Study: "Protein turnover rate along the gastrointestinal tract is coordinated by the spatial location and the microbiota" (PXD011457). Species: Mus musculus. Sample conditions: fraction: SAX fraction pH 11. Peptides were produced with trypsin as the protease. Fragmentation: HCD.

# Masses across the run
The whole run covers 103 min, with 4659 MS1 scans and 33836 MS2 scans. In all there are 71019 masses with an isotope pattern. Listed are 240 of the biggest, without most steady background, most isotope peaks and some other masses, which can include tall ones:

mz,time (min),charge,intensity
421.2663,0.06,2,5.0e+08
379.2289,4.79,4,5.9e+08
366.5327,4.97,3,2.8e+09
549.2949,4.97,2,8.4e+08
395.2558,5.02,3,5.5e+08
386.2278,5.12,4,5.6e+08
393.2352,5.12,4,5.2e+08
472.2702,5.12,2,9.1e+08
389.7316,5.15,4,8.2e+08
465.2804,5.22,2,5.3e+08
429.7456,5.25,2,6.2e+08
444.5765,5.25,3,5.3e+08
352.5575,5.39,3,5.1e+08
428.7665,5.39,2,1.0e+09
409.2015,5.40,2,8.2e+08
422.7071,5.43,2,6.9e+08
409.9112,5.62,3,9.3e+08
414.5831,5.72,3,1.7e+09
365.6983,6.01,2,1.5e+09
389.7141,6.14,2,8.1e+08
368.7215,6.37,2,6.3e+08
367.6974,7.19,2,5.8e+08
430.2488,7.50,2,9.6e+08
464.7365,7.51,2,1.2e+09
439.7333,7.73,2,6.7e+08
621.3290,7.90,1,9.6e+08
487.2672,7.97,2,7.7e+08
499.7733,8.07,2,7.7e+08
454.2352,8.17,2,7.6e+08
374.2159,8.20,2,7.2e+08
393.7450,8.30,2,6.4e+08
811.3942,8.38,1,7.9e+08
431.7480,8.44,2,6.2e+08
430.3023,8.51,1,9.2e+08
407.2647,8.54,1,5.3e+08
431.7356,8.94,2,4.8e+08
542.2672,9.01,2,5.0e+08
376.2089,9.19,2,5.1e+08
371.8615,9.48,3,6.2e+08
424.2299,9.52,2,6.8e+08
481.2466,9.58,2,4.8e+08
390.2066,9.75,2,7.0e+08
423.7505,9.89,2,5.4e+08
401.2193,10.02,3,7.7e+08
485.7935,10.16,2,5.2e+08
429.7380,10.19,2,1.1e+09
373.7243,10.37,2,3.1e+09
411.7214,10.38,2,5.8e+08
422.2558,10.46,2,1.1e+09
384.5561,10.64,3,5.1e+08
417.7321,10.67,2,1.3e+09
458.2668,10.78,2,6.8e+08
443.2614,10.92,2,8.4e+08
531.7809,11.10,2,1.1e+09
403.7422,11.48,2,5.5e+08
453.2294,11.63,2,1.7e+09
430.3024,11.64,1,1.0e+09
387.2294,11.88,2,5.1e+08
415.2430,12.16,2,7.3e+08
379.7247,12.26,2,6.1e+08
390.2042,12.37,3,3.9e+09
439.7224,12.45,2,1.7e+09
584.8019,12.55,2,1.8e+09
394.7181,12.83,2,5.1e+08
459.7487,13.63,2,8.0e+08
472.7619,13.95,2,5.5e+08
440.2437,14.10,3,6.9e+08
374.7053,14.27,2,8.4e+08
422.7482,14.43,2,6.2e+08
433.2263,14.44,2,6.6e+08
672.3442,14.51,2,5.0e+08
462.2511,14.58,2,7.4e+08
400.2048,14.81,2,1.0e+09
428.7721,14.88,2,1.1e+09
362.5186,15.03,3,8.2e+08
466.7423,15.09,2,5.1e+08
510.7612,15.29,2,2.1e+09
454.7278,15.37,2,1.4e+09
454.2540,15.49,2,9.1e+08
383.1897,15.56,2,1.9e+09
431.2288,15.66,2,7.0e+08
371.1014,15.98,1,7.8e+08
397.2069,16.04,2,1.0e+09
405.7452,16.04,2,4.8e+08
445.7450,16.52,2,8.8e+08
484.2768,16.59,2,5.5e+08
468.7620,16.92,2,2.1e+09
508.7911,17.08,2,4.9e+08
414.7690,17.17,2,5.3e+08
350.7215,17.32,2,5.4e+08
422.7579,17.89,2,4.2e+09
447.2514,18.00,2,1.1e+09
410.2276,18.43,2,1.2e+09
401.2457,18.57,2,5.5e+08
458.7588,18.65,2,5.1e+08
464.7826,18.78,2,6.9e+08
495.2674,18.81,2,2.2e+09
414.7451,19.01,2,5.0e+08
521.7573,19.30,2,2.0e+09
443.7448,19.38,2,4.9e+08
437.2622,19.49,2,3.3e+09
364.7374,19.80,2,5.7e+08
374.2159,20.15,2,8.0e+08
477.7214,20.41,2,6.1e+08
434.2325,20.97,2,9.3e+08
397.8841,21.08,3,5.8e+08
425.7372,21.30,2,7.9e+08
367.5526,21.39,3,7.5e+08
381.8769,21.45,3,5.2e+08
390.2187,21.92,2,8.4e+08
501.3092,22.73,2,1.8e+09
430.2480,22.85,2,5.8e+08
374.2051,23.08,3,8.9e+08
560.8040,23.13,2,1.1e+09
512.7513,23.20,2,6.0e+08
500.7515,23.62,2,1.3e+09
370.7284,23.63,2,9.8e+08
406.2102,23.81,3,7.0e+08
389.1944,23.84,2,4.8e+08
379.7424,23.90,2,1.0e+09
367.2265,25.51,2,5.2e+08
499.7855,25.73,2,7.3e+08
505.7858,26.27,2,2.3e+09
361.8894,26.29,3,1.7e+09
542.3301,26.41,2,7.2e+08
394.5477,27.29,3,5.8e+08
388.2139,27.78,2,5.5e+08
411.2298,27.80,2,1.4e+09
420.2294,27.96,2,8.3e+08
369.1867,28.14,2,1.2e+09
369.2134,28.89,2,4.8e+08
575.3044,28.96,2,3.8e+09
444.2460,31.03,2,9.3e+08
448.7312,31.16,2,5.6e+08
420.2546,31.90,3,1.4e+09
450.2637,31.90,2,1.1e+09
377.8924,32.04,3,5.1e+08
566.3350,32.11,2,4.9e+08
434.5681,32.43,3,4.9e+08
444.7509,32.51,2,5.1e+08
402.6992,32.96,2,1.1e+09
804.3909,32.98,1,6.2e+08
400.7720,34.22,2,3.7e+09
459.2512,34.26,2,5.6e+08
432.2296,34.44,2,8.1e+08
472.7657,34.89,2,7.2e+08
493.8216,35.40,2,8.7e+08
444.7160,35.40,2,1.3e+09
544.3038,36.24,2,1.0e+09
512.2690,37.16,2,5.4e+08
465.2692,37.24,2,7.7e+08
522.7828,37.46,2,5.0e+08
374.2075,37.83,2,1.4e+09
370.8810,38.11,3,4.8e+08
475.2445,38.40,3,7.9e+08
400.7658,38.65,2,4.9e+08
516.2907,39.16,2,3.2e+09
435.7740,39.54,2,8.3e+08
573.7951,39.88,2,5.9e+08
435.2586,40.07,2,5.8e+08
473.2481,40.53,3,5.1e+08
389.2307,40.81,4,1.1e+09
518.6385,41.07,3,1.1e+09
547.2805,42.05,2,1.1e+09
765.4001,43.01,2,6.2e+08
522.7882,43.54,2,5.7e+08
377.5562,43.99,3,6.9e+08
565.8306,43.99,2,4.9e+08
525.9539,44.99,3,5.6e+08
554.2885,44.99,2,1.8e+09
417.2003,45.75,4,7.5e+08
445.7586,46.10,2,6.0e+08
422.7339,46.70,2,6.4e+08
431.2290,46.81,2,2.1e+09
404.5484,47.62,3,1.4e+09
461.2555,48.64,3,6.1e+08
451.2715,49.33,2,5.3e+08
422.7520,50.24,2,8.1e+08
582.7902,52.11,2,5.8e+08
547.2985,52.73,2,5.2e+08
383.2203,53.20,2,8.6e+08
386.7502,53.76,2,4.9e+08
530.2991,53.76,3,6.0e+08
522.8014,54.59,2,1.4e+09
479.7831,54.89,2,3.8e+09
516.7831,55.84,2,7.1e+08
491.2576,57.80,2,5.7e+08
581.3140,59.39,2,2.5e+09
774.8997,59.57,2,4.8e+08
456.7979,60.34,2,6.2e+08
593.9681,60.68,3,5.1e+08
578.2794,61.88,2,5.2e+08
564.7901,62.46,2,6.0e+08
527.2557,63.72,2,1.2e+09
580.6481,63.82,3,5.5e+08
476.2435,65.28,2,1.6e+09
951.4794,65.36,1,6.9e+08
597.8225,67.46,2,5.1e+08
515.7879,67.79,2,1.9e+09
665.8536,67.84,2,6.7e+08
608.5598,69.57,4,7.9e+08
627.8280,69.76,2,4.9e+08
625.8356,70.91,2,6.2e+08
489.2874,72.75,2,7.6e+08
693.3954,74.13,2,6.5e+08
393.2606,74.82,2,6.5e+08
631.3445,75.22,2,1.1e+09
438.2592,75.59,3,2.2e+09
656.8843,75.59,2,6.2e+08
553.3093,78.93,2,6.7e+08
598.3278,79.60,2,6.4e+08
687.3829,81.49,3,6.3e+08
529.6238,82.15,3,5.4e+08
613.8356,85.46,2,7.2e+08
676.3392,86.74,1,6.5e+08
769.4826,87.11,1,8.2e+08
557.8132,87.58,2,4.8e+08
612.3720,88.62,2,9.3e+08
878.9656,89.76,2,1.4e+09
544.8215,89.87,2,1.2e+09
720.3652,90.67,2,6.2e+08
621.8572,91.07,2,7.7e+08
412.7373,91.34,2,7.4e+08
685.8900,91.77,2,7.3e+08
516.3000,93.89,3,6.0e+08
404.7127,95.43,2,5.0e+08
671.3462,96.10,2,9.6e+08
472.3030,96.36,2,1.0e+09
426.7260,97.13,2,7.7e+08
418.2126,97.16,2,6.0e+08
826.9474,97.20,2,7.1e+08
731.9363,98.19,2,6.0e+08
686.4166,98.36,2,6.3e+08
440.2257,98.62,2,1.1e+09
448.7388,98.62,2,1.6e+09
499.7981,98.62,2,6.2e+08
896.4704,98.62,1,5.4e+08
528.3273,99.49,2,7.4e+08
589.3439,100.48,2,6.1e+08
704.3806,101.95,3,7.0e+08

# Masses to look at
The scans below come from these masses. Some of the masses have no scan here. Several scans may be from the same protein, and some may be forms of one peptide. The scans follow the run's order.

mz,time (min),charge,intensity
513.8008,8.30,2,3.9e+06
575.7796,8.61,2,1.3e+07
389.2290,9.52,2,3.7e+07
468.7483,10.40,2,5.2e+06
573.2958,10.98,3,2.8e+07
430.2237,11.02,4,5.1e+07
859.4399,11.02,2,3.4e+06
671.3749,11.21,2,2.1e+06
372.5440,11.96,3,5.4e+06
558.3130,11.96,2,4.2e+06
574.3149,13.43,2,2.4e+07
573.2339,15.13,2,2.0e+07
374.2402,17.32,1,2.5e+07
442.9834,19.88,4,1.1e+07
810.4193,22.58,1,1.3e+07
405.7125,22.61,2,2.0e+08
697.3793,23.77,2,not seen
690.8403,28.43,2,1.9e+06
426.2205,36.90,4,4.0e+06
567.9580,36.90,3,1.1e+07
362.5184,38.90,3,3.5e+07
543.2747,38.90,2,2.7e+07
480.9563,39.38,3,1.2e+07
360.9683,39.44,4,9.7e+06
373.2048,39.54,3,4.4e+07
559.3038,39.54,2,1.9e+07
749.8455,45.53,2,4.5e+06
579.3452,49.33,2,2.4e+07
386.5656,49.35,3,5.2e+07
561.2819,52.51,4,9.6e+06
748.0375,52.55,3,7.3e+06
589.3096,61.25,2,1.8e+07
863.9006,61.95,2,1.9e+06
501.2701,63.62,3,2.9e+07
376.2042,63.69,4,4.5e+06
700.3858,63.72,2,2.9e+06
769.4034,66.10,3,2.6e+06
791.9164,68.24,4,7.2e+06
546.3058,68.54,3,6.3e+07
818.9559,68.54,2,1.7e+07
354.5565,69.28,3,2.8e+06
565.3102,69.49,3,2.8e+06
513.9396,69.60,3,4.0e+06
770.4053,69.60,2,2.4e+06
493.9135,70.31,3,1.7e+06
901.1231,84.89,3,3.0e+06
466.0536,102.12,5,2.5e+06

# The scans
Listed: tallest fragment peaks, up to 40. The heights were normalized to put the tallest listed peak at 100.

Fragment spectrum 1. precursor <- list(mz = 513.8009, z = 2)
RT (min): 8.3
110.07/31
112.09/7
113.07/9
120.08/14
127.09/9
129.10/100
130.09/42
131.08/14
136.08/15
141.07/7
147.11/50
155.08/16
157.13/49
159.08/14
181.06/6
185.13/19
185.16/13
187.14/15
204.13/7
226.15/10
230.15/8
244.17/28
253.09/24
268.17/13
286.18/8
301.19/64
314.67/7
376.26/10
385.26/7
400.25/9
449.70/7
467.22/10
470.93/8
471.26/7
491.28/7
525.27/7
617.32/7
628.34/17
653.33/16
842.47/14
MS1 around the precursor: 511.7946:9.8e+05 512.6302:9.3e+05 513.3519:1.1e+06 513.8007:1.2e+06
Labelled peaks: y1 147.11 | y3 376.26 | y4 491.28 | y5 628.34 | y5 2+ 314.67 | y7 842.47 | b2 185.13 | b3 286.18 | y1-H2O 129.10 | y1-NH3 130.09 | b3-H2O 268.17 | a2 157.13 | int TIHD 467.22 | imm H 110.07
ID: ALTIHDTKK (99%)
Protein: Ubiquitin-like modifier-activating enzyme 6 (Uba6, Q8C7R4)

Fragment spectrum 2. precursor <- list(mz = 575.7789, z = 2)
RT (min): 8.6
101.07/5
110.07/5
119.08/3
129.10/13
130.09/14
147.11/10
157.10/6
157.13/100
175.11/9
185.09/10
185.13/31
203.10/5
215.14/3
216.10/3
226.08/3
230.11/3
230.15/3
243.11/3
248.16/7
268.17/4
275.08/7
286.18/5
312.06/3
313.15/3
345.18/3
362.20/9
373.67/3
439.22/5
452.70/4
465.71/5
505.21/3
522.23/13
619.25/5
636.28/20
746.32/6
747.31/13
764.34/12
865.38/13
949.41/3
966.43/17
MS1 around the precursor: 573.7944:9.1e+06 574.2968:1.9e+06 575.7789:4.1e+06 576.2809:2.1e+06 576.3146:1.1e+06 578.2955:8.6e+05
Labelled peaks: y1 147.11 | y2 248.16 | y3 362.20 | y4 522.23 | y5 636.28 | y6 764.34 | y7 865.38 | y8 966.43 | b2 185.13 | b3 286.18 | y1-H2O 129.10 | y1-NH3 130.09 | y2-H2O 230.15 | y3-NH3 345.18 | y4-NH3 505.21 | y5-NH3 619.25 | y6-H2O 746.32 | y6-NH3 747.31 | y6-H2O 2+ 373.67 | y8-NH3 949.41 | b3-H2O 268.17 | a2 157.13 | int TT-CO 175.11 | int TT-H2O 185.09 | int TT 203.10 | int IT 215.14 | int NT 216.10 | int TQ 230.11 | int QN 243.11 | int NC[Carbamidomethyl] 275.08 | imm Q 101.07
ID: AITTQNC[Carbamidomethyl]NTK (99%)
Protein: Mothers against decapentaplegic homolog 2 (Smad2, Q62432)

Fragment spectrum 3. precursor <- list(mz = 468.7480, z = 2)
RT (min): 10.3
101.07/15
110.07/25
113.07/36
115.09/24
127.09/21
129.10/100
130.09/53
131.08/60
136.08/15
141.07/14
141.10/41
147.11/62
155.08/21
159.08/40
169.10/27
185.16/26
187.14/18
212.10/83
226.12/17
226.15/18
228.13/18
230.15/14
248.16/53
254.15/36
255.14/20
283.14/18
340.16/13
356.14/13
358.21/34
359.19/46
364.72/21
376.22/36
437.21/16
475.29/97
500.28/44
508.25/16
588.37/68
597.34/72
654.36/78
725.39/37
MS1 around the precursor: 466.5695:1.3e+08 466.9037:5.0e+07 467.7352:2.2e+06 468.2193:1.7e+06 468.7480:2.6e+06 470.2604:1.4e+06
Labelled peaks: y1 147.11 | y6 500.28 | y7 597.34 | y8 654.36 | y9 725.39 | b3 212.10 | b4 283.14 | b5 340.16 | b6 437.21 | y1-H2O 129.10 | y1-NH3 130.09 | a4 255.14 | int GPA 226.12
ID: GGPAGPPGGAAK (90%)
Protein: Cell cycle control protein 50A (Tmem30a, Q8VEK0)

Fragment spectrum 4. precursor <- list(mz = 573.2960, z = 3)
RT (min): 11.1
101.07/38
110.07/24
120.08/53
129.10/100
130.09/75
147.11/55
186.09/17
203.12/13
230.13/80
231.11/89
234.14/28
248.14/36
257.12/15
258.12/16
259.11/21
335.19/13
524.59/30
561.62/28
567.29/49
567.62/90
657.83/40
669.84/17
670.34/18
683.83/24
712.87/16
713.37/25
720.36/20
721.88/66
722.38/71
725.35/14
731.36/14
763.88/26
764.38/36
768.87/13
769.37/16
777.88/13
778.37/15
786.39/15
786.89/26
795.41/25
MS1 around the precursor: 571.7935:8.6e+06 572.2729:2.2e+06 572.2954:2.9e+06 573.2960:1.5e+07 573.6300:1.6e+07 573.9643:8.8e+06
Labelled peaks: y1 147.11 | y2 234.14 | y3 335.19 | y13 2+ 721.88 | y14 2+ 795.41 | b14 2+ 786.39 | y1-H2O 129.10 | y1-NH3 130.09 | y13-H2O 2+ 712.87 | y13-NH3 2+ 713.37 | b2-H2O 258.12 | b2-NH3 259.11 | b12-NH3 2+ 683.83 | b14-NH3 2+ 777.88 | a1 101.07 | a2 248.14 | parent-H2O 3+ 567.29 | parent-NH3 3+ 567.62 | int GAQ 257.12 | imm H 110.07 | imm F 120.08 | y13 2+ M+1 722.38 | b14-NH3 2+ M+1 778.37 | b14 2+ M+1 786.89
ID: QFGAQVHRRSSETSK (90%)
Protein: N-acylneuraminate cytidylyltransferase (Cmas, Q99KK2)

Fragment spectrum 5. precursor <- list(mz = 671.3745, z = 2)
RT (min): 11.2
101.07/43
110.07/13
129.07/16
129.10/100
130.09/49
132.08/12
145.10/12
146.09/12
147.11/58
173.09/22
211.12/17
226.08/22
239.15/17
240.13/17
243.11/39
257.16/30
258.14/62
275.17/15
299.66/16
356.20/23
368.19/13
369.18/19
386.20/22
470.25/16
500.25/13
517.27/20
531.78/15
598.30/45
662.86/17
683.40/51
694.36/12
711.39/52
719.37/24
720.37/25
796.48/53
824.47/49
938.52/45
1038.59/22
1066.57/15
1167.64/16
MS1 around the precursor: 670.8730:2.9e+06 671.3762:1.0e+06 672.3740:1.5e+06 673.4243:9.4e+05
Labelled peaks: y1 147.11 | y2 275.17 | y4 517.27 | b4 470.25 | b5 598.30 | b5 2+ 299.66 | b6 711.39 | b6 2+ 356.20 | b7 824.47 | b8 938.52 | b9 1066.57 | y1-H2O 129.10 | y1-NH3 130.09 | y2-H2O 257.16 | y2-NH3 258.14 | y3-NH3 386.20 | y4-NH3 500.25 | b2-NH3 211.12 | b6-NH3 694.36 | a6 683.40 | a7 796.48 | a9 1038.59 | int NQ 243.11 | imm Q 101.07
ID: ARNQQLINQQK at M+1 (99%)
Protein: Nucleoprotein TPR (Tpr, F6ZDS4)

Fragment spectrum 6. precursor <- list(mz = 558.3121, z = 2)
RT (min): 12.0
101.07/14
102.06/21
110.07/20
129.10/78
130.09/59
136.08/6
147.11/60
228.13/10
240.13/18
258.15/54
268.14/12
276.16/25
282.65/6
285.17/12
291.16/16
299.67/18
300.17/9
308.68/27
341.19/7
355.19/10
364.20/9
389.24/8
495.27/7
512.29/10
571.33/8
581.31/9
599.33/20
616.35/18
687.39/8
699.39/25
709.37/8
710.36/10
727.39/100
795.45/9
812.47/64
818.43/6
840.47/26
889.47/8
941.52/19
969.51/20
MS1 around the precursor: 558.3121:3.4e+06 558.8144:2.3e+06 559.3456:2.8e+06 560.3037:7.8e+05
Labelled peaks: y1 147.11 | y2 276.16 | y3 389.24 | b2 285.17 | b4 512.29 | b5 599.33 | b5 2+ 300.17 | b6 727.39 | b6 2+ 364.20 | b7 840.47 | b8 969.51 | y1-H2O 129.10 | y1-NH3 130.09 | y2-H2O 258.15 | b2-NH3 268.14 | b4-NH3 495.27 | b5-H2O 581.31 | b5-H2O 2+ 291.16 | b6-H2O 709.37 | b6-NH3 710.36 | b6-H2O 2+ 355.19 | a1 101.07 | a5 571.33 | a6 699.39 | a7 812.47 | a8 941.52 | int LN 228.13 | imm E 102.06
ID: QRLNSQIEK (99%)
Protein: Nucleoprotein TPR (Tpr, F6ZDS4)

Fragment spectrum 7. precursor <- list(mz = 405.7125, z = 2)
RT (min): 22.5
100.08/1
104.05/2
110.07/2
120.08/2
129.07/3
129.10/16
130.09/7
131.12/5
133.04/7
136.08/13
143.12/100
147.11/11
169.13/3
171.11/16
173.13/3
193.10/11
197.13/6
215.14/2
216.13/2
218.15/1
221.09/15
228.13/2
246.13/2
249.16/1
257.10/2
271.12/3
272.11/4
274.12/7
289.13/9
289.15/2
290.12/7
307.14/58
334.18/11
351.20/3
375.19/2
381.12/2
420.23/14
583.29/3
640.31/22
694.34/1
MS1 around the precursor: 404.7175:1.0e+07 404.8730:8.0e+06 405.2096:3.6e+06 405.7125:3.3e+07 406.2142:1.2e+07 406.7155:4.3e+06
Labelled peaks: y1 147.11 | y2 307.14 | y3 420.23 | y4 583.29 | y5 640.31 | b2 171.11 | b3 228.13 | y1-H2O 129.10 | y1-NH3 130.09 | y2-H2O 289.13 | y2-NH3 290.12 | a2 143.12 | int GY-CO 193.10 | int GY 221.09 | int IC[Carbamidomethyl]-CO 246.13 | int IC[Carbamidomethyl] 274.12 | int GYI 334.18 | imm C(cam) 133.04 | imm Y 136.08
ID: AVGYIC[Carbamidomethyl]K (99%)
Protein: N-acylneuraminate cytidylyltransferase (Cmas, Q99KK2)

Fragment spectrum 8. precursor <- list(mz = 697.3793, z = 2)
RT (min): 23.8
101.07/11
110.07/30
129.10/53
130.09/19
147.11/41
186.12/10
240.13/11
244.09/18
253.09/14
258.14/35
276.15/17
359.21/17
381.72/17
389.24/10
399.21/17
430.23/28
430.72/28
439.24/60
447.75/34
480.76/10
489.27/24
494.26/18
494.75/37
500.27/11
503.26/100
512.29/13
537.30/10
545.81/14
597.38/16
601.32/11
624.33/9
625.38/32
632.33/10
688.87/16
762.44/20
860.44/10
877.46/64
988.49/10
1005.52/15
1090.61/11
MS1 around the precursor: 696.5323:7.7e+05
Labelled peaks: y1 147.11 | y2 276.15 | y3 389.24 | y5 632.33 | b3 399.21 | b4 512.29 | b5 625.38 | b6 762.44 | b6 2+ 381.72 | b7 877.46 | b7 2+ 439.24 | b8 1005.52 | b8 2+ 503.26 | b10 2+ 624.33 | y1-H2O 129.10 | y1-NH3 130.09 | y2-H2O 258.14 | y4-NH3 500.27 | b7-NH3 860.44 | b7-H2O 2+ 430.23 | b7-NH3 2+ 430.72 | b8-NH3 988.49 | b8-H2O 2+ 494.26 | b8-NH3 2+ 494.75 | a1 101.07 | a5 597.38 | parent-NH3 2+ 688.87 | int DQ 244.09 | int HD 253.09 | imm H 110.07
ID: QNRLLHDQIEK (99%)
Protein: Nucleoprotein TPR (Tpr, F6ZDS4)

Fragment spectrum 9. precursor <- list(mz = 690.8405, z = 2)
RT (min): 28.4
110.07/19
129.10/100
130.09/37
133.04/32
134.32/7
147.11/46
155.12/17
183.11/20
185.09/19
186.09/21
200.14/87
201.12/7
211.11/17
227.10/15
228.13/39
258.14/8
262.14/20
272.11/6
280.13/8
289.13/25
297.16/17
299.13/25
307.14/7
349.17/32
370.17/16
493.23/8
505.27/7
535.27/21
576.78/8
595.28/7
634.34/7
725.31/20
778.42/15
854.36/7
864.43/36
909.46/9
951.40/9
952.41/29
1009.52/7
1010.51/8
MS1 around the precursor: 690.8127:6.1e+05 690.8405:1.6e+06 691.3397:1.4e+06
Labelled peaks: y1 147.11 | y2 262.14 | y3 349.17 | y5 535.27 | y6 634.34 | y8 864.43 | y10 2+ 576.78 | y1-H2O 129.10 | y1-NH3 130.09 | b2-H2O 211.11 | a2 201.12 | imm C(cam) 133.04
ID: LDC[Carbamidomethyl]KTEVSVSDK (99%)
Protein: N-acylneuraminate cytidylyltransferase (Cmas, Q99KK2)

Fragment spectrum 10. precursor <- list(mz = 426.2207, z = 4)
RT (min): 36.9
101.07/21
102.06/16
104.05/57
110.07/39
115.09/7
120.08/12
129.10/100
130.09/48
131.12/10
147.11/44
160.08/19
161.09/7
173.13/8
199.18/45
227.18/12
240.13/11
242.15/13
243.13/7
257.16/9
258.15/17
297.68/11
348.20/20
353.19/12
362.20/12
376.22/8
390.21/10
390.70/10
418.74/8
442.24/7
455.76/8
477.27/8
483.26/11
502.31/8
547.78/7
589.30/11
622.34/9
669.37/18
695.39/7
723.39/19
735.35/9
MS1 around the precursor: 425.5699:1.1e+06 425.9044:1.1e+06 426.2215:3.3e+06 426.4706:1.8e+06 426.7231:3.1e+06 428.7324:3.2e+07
Labelled peaks: y1 147.11 | y3 376.22 | y4 477.27 | y6 735.35 | y1-H2O 129.10 | y1-NH3 130.09 | y2-H2O 257.16 | y2-NH3 258.15 | imm Q 101.07 | imm E 102.06 | imm M 104.05 | imm H 110.07
ID: MTSIRQHLEETTQK (90%)
Protein: Nucleoprotein TPR (Tpr, F6ZDS4)

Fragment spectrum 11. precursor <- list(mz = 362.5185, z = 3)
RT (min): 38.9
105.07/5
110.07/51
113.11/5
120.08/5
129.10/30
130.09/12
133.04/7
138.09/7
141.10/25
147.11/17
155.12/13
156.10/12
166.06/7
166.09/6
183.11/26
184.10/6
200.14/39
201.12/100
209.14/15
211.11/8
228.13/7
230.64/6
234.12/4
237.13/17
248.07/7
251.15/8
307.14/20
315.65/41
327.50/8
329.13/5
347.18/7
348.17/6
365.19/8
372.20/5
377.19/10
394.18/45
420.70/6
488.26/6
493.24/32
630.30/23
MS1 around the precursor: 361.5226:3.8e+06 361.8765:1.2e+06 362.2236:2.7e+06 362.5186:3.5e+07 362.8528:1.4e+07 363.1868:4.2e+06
Labelled peaks: y1 147.11 | y2 307.14 | y3 394.18 | y4 493.24 | y5 630.30 | y5 2+ 315.65 | y6 2+ 372.20 | y1-H2O 129.10 | y1-NH3 130.09 | y7-NH3 2+ 420.70 | b2-H2O 211.11 | a2 201.12 | int LN-CO 200.14 | int HV-CO 209.14 | int LN 228.13 | int HV 237.13 | int SC[Carbamidomethyl] 248.07 | int IH 251.15 | int NIH 365.19 | imm H 110.07 | imm C(cam) 133.04
ID: DLNIHVSC[Carbamidomethyl]K (99%)
Protein: Scavenger receptor cysteine-rich domain-containing protein DMBT1 (Dmbt1, Q60997)

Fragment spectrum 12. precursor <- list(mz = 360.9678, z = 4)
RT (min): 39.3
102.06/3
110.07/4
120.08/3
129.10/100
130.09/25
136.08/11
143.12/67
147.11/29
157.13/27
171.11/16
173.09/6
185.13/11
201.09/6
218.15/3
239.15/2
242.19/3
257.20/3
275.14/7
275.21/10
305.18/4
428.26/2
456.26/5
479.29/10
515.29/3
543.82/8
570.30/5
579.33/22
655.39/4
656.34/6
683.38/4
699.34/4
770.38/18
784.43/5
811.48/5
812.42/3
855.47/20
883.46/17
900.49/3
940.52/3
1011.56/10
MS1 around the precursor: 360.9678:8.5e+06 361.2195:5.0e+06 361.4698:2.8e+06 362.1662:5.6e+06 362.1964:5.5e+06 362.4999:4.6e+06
Labelled peaks: y1 147.11 | y2 275.21 | y8 2+ 479.29 | y9 2+ 543.82 | y10 2+ 579.33 | b2 185.13 | y1-H2O 129.10 | y1-NH3 130.09 | y2-H2O 257.20 | y12-H2O 2+ 655.39 | a2 157.13 | int AEVR 456.26 | imm E 102.06
ID: LAVAEVRAENLKK (99%)
Protein: Nucleoprotein TPR (Tpr, F6ZDS4)

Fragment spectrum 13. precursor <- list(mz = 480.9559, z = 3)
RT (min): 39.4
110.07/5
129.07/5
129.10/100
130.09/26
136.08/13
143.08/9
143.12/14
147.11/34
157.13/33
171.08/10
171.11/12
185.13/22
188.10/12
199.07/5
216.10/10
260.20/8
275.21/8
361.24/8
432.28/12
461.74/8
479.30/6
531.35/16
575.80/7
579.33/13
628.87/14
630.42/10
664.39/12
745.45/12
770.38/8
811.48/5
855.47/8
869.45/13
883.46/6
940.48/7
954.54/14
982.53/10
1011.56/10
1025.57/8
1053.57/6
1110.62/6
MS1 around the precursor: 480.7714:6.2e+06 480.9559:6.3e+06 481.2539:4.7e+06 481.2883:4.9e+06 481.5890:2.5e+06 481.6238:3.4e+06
The same neutral mass as scan 12, at another charge and at about the same time. The peaks in common include that scan's b2, y1, y2, y8 2+ and y10 2+.
Labelled peaks: y1 147.11 | y2 275.21 | y8 2+ 479.30 | y10 2+ 579.33 | y11 2+ 628.87 | y12 2+ 664.39 | b2 185.13 | b10 1053.57 | y1-H2O 129.10 | y1-NH3 130.09 | a2 157.13 | a10 1025.57
ID: LAVAEVRAENLKK (99%)
Protein: Nucleoprotein TPR (Tpr, F6ZDS4)

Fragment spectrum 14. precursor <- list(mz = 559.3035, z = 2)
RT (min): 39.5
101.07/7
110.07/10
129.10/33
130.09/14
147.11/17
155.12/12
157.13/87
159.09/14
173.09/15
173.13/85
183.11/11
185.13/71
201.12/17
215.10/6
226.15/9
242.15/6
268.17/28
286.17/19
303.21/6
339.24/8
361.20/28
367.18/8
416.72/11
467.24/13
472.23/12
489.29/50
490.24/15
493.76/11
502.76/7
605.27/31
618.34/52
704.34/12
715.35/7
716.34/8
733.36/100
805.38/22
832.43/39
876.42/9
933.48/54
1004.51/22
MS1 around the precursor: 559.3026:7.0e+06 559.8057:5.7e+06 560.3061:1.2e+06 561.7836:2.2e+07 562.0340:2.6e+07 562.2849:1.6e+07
Labelled peaks: y1 147.11 | y2 303.21 | y3 489.29 | y4 618.34 | y5 733.36 | y5 2+ 367.18 | y6 832.43 | y6 2+ 416.72 | y7 933.48 | y7 2+ 467.24 | y8 1004.51 | y8 2+ 502.76 | b2 185.13 | b3 286.17 | y1-H2O 129.10 | y1-NH3 130.09 | y5-H2O 715.35 | y5-NH3 716.34 | y8-H2O 2+ 493.76 | b3-H2O 268.17 | a2 157.13 | int AT 173.09 | int TV-CO 173.13 | int TV-H2O 183.11 | int TV 201.12 | int VD 215.10 | int EWR 472.23 | imm W 159.09
ID: LATVDEWRK (99%)
Protein: N-acylneuraminate cytidylyltransferase (Cmas, Q99KK2)

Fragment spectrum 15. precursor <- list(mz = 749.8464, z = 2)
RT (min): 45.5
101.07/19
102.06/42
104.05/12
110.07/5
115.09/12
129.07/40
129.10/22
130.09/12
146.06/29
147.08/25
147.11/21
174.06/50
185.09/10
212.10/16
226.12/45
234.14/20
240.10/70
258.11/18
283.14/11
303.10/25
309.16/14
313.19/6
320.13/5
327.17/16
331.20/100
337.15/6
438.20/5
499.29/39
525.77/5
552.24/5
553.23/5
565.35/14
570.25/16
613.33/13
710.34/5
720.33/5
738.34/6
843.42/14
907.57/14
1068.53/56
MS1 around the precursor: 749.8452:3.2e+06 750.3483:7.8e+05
Labelled peaks: y1 147.11 | y2 234.14 | y3 331.20 | y5 499.29 | y6 613.33 | y8 843.42 | y10 1068.53 | b1 174.06 | b2 303.10 | y1-H2O 129.10 | y1-NH3 130.09 | y3-H2O 313.19 | y10-H2O 2+ 525.77 | a1 146.06 | int PS 185.09 | int NP 212.10 | int QP 226.12 | int EQ-H2O 240.10 | int EQ 258.11 | int NPA 283.14 | int PQT-H2O 309.16 | int PQT 327.17 | int PQTEN 570.25 | imm Q 101.07 | imm E 102.06 | imm M 104.05
ID: [Acetyl]-MEQPQTENPAPSK (99%)
Protein: Ubiquitin carboxyl-terminal hydrolase MINDY-1 (Mindy1, Q76LS9)

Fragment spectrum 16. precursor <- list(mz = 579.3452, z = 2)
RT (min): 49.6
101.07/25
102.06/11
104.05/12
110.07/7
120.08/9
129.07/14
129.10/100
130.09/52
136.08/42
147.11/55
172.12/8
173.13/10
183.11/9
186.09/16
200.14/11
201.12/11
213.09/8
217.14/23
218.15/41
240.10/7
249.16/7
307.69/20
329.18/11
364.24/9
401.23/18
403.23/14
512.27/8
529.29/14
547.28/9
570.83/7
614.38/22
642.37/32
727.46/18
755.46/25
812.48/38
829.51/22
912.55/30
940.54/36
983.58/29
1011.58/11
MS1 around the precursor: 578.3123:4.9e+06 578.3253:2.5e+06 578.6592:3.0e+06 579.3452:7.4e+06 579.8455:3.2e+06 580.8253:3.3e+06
Labelled peaks: y1 147.11 | y2 218.15 | y4 403.23 | b3 401.23 | b4 529.29 | b5 642.37 | b6 755.46 | b7 812.48 | b8 940.54 | b9 1011.58 | y1-H2O 129.10 | y1-NH3 130.09 | y2-H2O 200.14 | y2-NH3 201.12 | y3-NH3 329.18 | b4-NH3 512.27 | a2 217.14 | a5 614.38 | a6 727.46 | a8 912.55 | a9 983.58 | parent-NH3 2+ 570.83 | int GQ 186.09 | imm Q 101.07 | imm M 104.05
ID: MLRQILGQAK (99%)
Protein: Cytochrome c oxidase subunit NDUFA4 (Ndufa4, Q62425)

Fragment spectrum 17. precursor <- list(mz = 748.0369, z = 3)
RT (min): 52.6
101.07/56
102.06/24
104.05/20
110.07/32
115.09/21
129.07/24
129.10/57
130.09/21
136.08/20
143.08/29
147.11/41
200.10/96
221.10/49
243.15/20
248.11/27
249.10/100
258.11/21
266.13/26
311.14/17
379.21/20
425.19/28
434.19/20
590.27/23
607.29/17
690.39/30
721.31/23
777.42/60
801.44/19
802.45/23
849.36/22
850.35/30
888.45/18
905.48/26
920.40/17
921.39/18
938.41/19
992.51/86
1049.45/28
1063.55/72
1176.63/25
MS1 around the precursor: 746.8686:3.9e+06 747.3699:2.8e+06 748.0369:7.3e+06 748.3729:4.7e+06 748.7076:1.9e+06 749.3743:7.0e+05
Labelled peaks: y1 147.11 | y6 690.39 | y7 777.42 | y8 905.48 | y9 992.51 | y10 1063.55 | y11 1176.63 | b2 266.13 | b3 379.21 | b5 607.29 | b7 2+ 434.19 | b8 938.41 | y1-H2O 129.10 | y1-NH3 130.09 | y8-NH3 888.45 | b2-H2O 248.11 | b2-NH3 249.10 | b5-NH3 590.27 | b6-NH3 721.31 | b7-H2O 849.36 | b7-NH3 850.35 | b7-H2O 2+ 425.19 | b8-H2O 920.40 | b8-NH3 921.39 | b9-NH3 1049.45 | a1 101.07 | int AQ 200.10 | imm E 102.06 | imm M 104.05 | imm H 110.07
ID: QHLNNMEAQLASQSTQRTGK (99%)
Protein: Nucleoprotein TPR (Tpr, F6ZDS4)

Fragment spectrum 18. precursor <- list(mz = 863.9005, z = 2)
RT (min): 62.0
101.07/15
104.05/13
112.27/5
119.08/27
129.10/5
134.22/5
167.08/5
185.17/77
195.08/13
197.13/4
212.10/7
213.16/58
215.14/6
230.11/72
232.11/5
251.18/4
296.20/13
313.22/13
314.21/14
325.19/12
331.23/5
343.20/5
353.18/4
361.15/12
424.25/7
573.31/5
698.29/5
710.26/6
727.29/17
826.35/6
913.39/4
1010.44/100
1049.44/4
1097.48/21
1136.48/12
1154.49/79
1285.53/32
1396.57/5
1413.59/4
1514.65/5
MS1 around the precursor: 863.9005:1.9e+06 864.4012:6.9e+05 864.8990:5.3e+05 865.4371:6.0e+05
Labelled peaks: y6 727.29 | y7 826.35 | y8 913.39 | y9 1010.44 | y10 1097.48 | y11 1154.49 | y12 1285.53 | y13 1413.59 | y14 1514.65 | b2 213.16 | b3 314.21 | b5 573.31 | y6-NH3 710.26 | y11-H2O 1136.48 | y13-NH3 1396.57 | y13-H2O 2+ 698.29 | b3-H2O 296.20 | b4-H2O 424.25 | a2 185.17 | int LT-H2O 197.13 | int TQ-H2O 212.10 | int LT 215.14 | int TQ 230.11 | int LTQ-H2O 325.19 | int LTQ 343.20 | int TQM 361.15 | imm Q 101.07 | imm M 104.05
ID: VLTQMGSPSVRC[Carbamidomethyl]SSMS (99%)
Protein: Mothers against decapentaplegic homolog 2 (Smad2, Q62432)

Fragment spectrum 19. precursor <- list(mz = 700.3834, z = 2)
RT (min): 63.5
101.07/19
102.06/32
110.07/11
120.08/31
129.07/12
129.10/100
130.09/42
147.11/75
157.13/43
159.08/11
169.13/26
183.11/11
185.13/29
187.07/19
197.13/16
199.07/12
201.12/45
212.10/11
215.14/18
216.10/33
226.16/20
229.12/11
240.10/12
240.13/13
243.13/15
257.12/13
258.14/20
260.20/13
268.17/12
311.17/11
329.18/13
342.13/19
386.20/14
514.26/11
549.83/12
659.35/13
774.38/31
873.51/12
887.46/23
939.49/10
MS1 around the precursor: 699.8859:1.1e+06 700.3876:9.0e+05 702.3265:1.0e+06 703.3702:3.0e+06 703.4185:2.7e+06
Labelled peaks: y1 147.11 | y5 659.35 | y6 774.38 | y7 887.46 | b2 185.13 | y1-H2O 129.10 | y1-NH3 130.09 | y2-NH3 258.14 | y3-NH3 386.20 | y4-NH3 514.26 | b3-H2O 268.17 | a2 157.13 | int LTN-H2O 311.17 | int LTN 329.18 | imm Q 101.07
ID: ALTNLIDQQQQK (90%)
Protein: Class E basic helix-loop-helix protein 40 (Bhlhe40, O35185)

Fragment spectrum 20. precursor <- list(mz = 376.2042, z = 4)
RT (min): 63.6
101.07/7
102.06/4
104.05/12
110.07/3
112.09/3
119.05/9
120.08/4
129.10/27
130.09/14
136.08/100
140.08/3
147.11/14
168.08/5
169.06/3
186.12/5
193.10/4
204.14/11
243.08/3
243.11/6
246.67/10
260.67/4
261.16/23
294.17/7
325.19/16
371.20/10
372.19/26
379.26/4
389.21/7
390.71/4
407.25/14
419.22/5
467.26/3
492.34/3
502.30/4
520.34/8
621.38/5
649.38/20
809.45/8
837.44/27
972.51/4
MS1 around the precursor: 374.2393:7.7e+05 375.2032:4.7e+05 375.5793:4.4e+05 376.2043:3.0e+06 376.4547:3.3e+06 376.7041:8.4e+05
Labelled peaks: y1 147.11 | y2 204.14 | y3 261.16 | y4 389.21 | y5 502.30 | b2 294.17 | b3 407.25 | b4 520.34 | b4 2+ 260.67 | b5 649.38 | b5 2+ 325.19 | b6 2+ 390.71 | b7 837.44 | b7 2+ 419.22 | y1-H2O 129.10 | y1-NH3 130.09 | y2-H2O 186.12 | y4-H2O 371.20 | y4-NH3 372.19 | a3 379.26 | a4 492.34 | a5 621.38 | a7 809.45 | int QGG 243.11 | imm Q 101.07 | imm E 102.06 | imm M 104.05 | imm H 110.07 | imm R-NH3 112.09 | imm Y 136.08
ID: RHLIEMGYLQGGK (99%)
Protein: N-acylneuraminate cytidylyltransferase (Cmas, Q99KK2)

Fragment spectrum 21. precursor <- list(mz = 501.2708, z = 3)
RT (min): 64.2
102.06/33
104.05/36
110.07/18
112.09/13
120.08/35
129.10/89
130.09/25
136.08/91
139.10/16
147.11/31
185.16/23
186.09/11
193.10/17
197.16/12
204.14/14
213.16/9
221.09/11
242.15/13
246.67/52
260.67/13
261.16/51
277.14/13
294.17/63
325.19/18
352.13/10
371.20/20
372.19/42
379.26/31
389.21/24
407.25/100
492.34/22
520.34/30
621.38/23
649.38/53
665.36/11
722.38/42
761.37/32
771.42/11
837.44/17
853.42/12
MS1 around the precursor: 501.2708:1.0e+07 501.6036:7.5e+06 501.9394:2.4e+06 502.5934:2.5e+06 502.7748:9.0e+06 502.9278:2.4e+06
The same neutral mass as scan 20, at another charge. Shared peaks include that scan's b4 2+, b5, b5 2+, b7, y1, y2, y3 and y4.
Labelled peaks: y1 147.11 | y2 204.14 | y3 261.16 | y4 389.21 | y6 665.36 | y7 722.38 | y8 853.42 | b2 294.17 | b3 407.25 | b4 520.34 | b4 2+ 260.67 | b5 649.38 | b5 2+ 325.19 | b7 837.44 | y1-H2O 129.10 | y1-NH3 130.09 | y4-H2O 371.20 | y4-NH3 372.19 | b2-NH3 277.14 | a3 379.26 | a4 492.34 | a5 621.38 | int QG 186.09 | int GY-CO 193.10 | int GY 221.09 | int LQ 242.15 | int MGY 352.13 | imm E 102.06 | imm M 104.05 | imm H 110.07 | imm R-NH3 112.09 | imm Y 136.08
ID: RHLIEMGYLQGGK (99%)
Protein: N-acylneuraminate cytidylyltransferase (Cmas, Q99KK2)

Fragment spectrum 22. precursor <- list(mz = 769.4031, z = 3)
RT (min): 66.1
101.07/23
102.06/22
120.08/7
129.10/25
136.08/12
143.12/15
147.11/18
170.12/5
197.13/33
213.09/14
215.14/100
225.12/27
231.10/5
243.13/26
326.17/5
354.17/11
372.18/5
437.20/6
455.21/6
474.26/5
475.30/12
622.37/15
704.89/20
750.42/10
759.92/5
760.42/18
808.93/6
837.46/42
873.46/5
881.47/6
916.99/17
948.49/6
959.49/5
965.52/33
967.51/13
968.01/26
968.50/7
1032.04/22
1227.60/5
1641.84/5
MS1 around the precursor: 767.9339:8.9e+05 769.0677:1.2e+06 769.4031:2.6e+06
Labelled peaks: y1 147.11 | y4 475.30 | y5 622.37 | y6 750.42 | y7 837.46 | y8 965.52 | y15 2+ 881.47 | y16 2+ 916.99 | y17 2+ 967.51 | y18 2+ 1032.04 | b2 243.13 | b3 372.18 | b11 1227.60 | y1-H2O 129.10 | y8-NH3 948.49 | y8-H2O 2+ 474.26 | y14-NH3 2+ 808.93 | b2-H2O 225.12 | b3-H2O 354.17 | b4-H2O 455.21 | a1 102.06 | a2 215.14 | int ET-H2O 213.09 | int ET 231.10 | imm Q 101.07 | imm F 120.08 | y17 2+ M+1 968.01
ID: ELETAQDRNLGIQSQFTRAK at M+1 (99%)
Protein: Nucleoprotein TPR (Tpr, F6ZDS4)

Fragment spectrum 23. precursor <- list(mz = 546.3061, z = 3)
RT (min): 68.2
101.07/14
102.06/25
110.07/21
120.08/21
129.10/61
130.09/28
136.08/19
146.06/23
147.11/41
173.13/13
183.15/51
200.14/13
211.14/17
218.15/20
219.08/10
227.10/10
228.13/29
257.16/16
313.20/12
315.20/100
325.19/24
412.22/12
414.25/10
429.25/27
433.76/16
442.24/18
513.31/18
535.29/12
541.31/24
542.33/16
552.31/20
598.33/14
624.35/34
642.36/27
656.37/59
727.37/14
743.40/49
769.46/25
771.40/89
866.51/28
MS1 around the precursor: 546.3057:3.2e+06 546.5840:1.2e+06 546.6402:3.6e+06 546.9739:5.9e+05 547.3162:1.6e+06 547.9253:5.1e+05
Labelled peaks: y1 147.11 | y2 218.15 | y3 315.20 | y4 429.25 | y5 542.33 | y6 656.37 | y7 769.46 | y8 866.51 | y8 2+ 433.76 | b3 313.20 | b4 442.24 | b5 541.31 | b6 642.36 | b7 771.40 | y1-NH3 130.09 | y2-H2O 200.14 | y4-NH3 412.22 | b6-H2O 624.35 | a2 129.10 | a4 414.25 | a5 513.31 | a7 743.40 | int PL-CO 183.15 | int PL 211.14 | int EP 227.10 | int LN 228.13 | int PLN 325.19 | int PLNLN 552.31 | imm E 102.06
ID: GVREVTEPLNLNPAK (99%)
Protein: N-acylneuraminate cytidylyltransferase (Cmas, Q99KK2)

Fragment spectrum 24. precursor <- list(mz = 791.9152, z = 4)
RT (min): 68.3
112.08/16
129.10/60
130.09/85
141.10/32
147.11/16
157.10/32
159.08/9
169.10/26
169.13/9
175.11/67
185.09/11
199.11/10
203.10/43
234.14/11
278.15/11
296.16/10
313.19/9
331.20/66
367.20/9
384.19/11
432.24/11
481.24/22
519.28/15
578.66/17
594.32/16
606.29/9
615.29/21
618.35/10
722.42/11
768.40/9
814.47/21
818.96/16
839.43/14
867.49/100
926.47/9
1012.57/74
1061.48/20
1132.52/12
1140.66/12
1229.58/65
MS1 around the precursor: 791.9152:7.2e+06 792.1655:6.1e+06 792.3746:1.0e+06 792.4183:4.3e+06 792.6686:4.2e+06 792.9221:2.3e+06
Labelled peaks: y1 147.11 | y2 234.14 | y3 331.20 | y4 432.24 | y5 519.28 | y6 618.35 | y8 814.47 | y10 1012.57 | y11 1140.66 | y16 2+ 818.96 | y17 2+ 867.49 | y17 3+ 578.66 | b2 203.10 | y1-H2O 129.10 | y1-NH3 130.09 | y3-H2O 313.19 | y3-H2O 2+ 157.10 | b2-H2O 185.09 | a2 175.11 | int PA-CO 141.10 | int AS 159.08 | int PA 169.10 | int TP 199.11 | int PPT-H2O 278.15 | int PPT 296.16 | int PPTA 367.20 | int PTAN 384.19 | int PPTAN 481.24 | int PPTANI 594.32
ID: TTPASGERGIASTSDPPTANIKPTPVVSTPSK (90%)
Protein: Nucleoprotein TPR (Tpr, F6ZDS4)

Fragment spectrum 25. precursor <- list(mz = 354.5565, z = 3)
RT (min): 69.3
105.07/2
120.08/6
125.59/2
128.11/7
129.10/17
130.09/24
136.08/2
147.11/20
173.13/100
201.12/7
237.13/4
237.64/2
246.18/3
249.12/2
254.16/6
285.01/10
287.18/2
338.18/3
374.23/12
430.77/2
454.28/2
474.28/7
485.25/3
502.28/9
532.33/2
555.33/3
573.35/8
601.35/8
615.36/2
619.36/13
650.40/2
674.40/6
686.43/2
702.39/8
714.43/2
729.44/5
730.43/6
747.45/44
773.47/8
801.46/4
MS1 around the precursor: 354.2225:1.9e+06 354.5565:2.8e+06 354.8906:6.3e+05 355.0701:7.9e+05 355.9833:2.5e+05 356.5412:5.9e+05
Labelled peaks: y1 147.11 | y2 246.18 | y5 650.40 | y6 747.45 | y6 2+ 374.23 | y7 2+ 430.77 | y8 2+ 474.28 | b2 201.12 | y1-H2O 129.10 | y1-NH3 130.09 | y6-H2O 729.44 | y6-NH3 730.43 | a2 173.13 | int TF 249.12 | int PR 254.16 | int SIPR 454.28 | int PRTF 502.28 | int PRTFV 601.35 | imm F 120.08
ID: ISIPRTFVK at M+1 (99%)
Protein: F-actin-uncapping protein LRRC16A (Carmil1, Q6EDY6)

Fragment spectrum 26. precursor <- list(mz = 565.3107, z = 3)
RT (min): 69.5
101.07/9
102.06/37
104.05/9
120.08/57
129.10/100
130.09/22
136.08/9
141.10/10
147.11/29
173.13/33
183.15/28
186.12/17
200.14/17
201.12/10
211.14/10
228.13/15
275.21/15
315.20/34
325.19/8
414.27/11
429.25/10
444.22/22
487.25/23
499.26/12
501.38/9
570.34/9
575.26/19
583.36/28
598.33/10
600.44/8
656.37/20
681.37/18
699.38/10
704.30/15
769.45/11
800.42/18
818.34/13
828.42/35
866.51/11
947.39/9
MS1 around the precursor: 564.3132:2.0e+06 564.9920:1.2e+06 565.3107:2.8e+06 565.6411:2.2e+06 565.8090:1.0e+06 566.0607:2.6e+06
Compared with scan 23, this peptide measures about 57.01 Da heavier. Shared peaks include scan 23's y1, y3, y4, y6, y7 and y8. Moved by the same mass: that scan's b4 to 499.26, b5 to 598.33, b6 to 699.38, b7 to 828.42.
Labelled peaks: y1 147.11 | y3 315.20 | y4 429.25 | y6 656.37 | y7 769.45 | y8 866.51 | b4 499.26 | b5 598.33 | b6 699.38 | b7 828.42 | y1-H2O 129.10 | y1-NH3 130.09 | y2-H2O 200.14 | y2-NH3 201.12 | b6-H2O 681.37 | a2 186.12 | a5 570.34 | a7 800.42 | int PLN 325.19 | imm E 102.06
ID: [Carbamidomethyl]-GVREVTEPLNLNPAK (70%); else something else (30%)
Protein: N-acylneuraminate cytidylyltransferase (Cmas, Q99KK2), if the peptide is right

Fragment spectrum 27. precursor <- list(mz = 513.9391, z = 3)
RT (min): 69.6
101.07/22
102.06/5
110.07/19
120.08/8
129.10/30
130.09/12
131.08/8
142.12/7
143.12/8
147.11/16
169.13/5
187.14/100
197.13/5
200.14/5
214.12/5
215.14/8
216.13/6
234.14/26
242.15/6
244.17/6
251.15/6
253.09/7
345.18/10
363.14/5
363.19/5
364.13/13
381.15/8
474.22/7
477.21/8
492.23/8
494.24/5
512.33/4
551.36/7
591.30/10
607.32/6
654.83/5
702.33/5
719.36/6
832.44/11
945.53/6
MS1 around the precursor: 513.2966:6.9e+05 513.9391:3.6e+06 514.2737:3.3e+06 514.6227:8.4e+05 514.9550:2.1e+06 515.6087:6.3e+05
Labelled peaks: y1 147.11 | y2 234.14 | y3 363.19 | y4 492.23 | y5 591.30 | y6 719.36 | y7 832.44 | y8 945.53 | b2 215.14 | y1-H2O 129.10 | y1-NH3 130.09 | y2-H2O 216.13 | y3-H2O 345.18 | y4-H2O 474.22 | y6-NH3 702.33 | y11-NH3 2+ 654.83 | b2-H2O 197.13 | a2 187.14 | int IQ 242.15 | int HL 251.15 | int DH 253.09 | int QDH 381.15 | int IQDH 494.24 | imm Q 101.07 | imm E 102.06 | imm H 110.07
ID: TIQDHLLQVEESK (99%)
Protein: Nucleoprotein TPR (Tpr, F6ZDS4)

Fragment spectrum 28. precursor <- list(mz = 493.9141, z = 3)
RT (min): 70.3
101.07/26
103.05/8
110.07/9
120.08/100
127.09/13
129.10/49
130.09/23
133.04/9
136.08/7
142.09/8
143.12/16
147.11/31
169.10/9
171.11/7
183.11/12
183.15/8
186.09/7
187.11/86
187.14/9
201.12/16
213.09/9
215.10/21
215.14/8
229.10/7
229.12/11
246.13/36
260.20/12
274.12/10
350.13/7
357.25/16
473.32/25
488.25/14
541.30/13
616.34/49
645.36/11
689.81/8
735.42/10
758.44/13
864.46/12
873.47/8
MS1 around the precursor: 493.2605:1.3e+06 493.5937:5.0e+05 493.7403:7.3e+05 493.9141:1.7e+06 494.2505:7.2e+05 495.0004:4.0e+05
Labelled peaks: y1 147.11 | y5 616.34 | b2 274.12 | y1-H2O 129.10 | y1-NH3 130.09 | a1 133.04 | a2 246.13 | parent-NH3 3+ 488.25 | int FDS 350.13 | imm Q 101.07 | imm F 120.08
ID: C[Carbamidomethyl]LFDSLQPERSK (90%)
Protein: Protein Shroom2 (Shroom2, A2ALU4)

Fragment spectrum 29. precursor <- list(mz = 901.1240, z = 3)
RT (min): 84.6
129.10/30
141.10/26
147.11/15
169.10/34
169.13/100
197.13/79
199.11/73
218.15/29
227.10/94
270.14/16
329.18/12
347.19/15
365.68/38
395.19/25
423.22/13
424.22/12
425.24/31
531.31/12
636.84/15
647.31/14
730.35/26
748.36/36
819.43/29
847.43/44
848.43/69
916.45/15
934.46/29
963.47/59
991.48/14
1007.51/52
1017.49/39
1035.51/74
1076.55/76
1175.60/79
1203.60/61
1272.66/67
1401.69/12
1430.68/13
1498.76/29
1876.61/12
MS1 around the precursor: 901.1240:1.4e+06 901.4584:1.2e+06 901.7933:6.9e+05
Labelled peaks: y1 147.11 | y2 218.15 | y3 347.19 | y5 531.31 | y8 848.43 | y9 963.47 | y10 1076.55 | y12 1272.66 | y12 2+ 636.84 | y14 1498.76 | b6 647.31 | b7 748.36 | b8 847.43 | b8 2+ 424.22 | b9 934.46 | b10 1035.51 | b12 1203.60 | y1-H2O 129.10 | y3-H2O 329.18 | b7-H2O 730.35 | b7-H2O 2+ 365.68 | b9-H2O 916.45 | b10-H2O 1017.49 | a8 819.43 | a10 1007.51 | a12 1175.60 | int PA-CO 141.10 | int PA 169.10 | int PV-CO 169.13 | int PV 197.13 | int TP 199.11 | int PE 227.10 | int TPA 270.14 | int PAPE 395.19 | int PEPV 423.22 | int PVID 425.24
ID: RSSTSQTVSTPAPEPVIDSTEAIEAK (99%)
Protein: Nucleoprotein TPR (Tpr, F6ZDS4)

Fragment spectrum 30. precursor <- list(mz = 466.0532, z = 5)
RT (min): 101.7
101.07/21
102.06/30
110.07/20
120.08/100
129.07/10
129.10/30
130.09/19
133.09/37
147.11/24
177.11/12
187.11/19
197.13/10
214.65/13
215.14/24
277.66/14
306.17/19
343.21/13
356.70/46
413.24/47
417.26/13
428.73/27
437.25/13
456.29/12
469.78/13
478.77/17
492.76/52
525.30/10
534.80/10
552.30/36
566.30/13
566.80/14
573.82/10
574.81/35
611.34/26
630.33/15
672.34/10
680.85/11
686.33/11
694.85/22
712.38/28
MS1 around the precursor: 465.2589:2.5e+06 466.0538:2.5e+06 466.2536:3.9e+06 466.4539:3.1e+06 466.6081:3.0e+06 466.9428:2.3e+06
Labelled peaks: no assignments
ID: no reliable match

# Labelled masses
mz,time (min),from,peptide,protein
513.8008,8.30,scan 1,ALTIHDTKK,Uba6
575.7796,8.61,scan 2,AITTQNC[Carbamidomethyl]NTK,Smad2
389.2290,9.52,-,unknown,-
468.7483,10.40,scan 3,GGPAGPPGGAAK,Tmem30a
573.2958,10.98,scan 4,QFGAQVHRRSSETSK,Cmas
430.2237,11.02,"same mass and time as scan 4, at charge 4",QFGAQVHRRSSETSK,Cmas
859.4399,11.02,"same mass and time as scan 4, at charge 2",QFGAQVHRRSSETSK,Cmas
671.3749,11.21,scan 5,ARNQQLINQQK at M+1,Tpr
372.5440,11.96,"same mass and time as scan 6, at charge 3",QRLNSQIEK,Tpr
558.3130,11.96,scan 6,QRLNSQIEK,Tpr
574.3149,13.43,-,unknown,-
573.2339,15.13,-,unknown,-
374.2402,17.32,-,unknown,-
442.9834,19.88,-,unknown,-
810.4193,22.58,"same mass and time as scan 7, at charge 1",AVGYIC[Carbamidomethyl]K,Cmas
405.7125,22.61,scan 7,AVGYIC[Carbamidomethyl]K,Cmas
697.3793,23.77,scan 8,QNRLLHDQIEK,Tpr
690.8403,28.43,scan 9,LDC[Carbamidomethyl]KTEVSVSDK,Cmas
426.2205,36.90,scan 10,MTSIRQHLEETTQK,Tpr
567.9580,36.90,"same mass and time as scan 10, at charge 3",MTSIRQHLEETTQK,Tpr
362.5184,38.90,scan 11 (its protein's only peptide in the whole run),DLNIHVSC[Carbamidomethyl]K,Dmbt1 (rests on one peptide)
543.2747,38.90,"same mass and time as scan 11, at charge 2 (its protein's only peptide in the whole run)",DLNIHVSC[Carbamidomethyl]K,Dmbt1 (rests on one peptide)
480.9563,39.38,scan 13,LAVAEVRAENLKK,Tpr
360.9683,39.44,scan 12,LAVAEVRAENLKK,Tpr
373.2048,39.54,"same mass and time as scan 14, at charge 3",LATVDEWRK,Cmas
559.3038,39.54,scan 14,LATVDEWRK,Cmas
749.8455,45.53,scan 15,[Acetyl]-MEQPQTENPAPSK,Mindy1
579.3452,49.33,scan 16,MLRQILGQAK,Ndufa4
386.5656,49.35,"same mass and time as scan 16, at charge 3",MLRQILGQAK,Ndufa4
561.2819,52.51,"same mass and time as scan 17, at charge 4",QHLNNMEAQLASQSTQRTGK,Tpr
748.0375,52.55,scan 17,QHLNNMEAQLASQSTQRTGK,Tpr
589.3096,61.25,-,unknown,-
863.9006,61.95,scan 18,VLTQMGSPSVRC[Carbamidomethyl]SSMS,Smad2
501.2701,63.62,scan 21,RHLIEMGYLQGGK,Cmas
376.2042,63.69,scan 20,RHLIEMGYLQGGK,Cmas
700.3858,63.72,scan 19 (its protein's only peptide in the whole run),ALTNLIDQQQQK,Bhlhe40 (rests on one peptide)
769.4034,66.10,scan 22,ELETAQDRNLGIQSQFTRAK at M+1,Tpr
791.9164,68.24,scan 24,TTPASGERGIASTSDPPTANIKPTPVVSTPSK,Tpr
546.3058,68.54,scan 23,GVREVTEPLNLNPAK,Cmas
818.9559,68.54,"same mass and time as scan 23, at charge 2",GVREVTEPLNLNPAK,Cmas
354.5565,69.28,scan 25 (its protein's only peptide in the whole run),ISIPRTFVK at M+1,Carmil1 (rests on one peptide)
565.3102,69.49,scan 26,[Carbamidomethyl]-GVREVTEPLNLNPAK (uncertain),"Cmas, if the peptide is right"
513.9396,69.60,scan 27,TIQDHLLQVEESK,Tpr
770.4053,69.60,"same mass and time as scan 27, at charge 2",TIQDHLLQVEESK,Tpr
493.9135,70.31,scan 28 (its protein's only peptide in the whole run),C[Carbamidomethyl]LFDSLQPERSK,Shroom2 (rests on one peptide)
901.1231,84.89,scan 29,RSSTSQTVSTPAPEPVIDSTEAIEAK,Tpr
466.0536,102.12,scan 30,unknown,-

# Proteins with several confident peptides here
- Scans 2 and 18: 2 peptides of Mothers against decapentaplegic homolog 2 (Smad2, Q62432). These scans cover residues 64-73 and 452-467 of its 467 residues.
- Scans 4, 7, 9, 14, 20, 21 and 23: 6 peptides of N-acylneuraminate cytidylyltransferase (Cmas, Q99KK2). These scans cover residues 101-115, 184-198, 220-232, 337-357 and 398-404 of its 432 residues. Scan 26 may belong here too.
- Scans 5, 6, 8, 10, 12, 13, 17, 22, 24, 27 and 29: 10 peptides of Nucleoprotein TPR (Tpr, F6ZDS4). These scans cover residues 172-191, 397-409, 718-743, 848-860, 909-917, 980-999, 1180-1193, 1229-1239, 1411-1421 and 1719-1750 of its 2431 residues.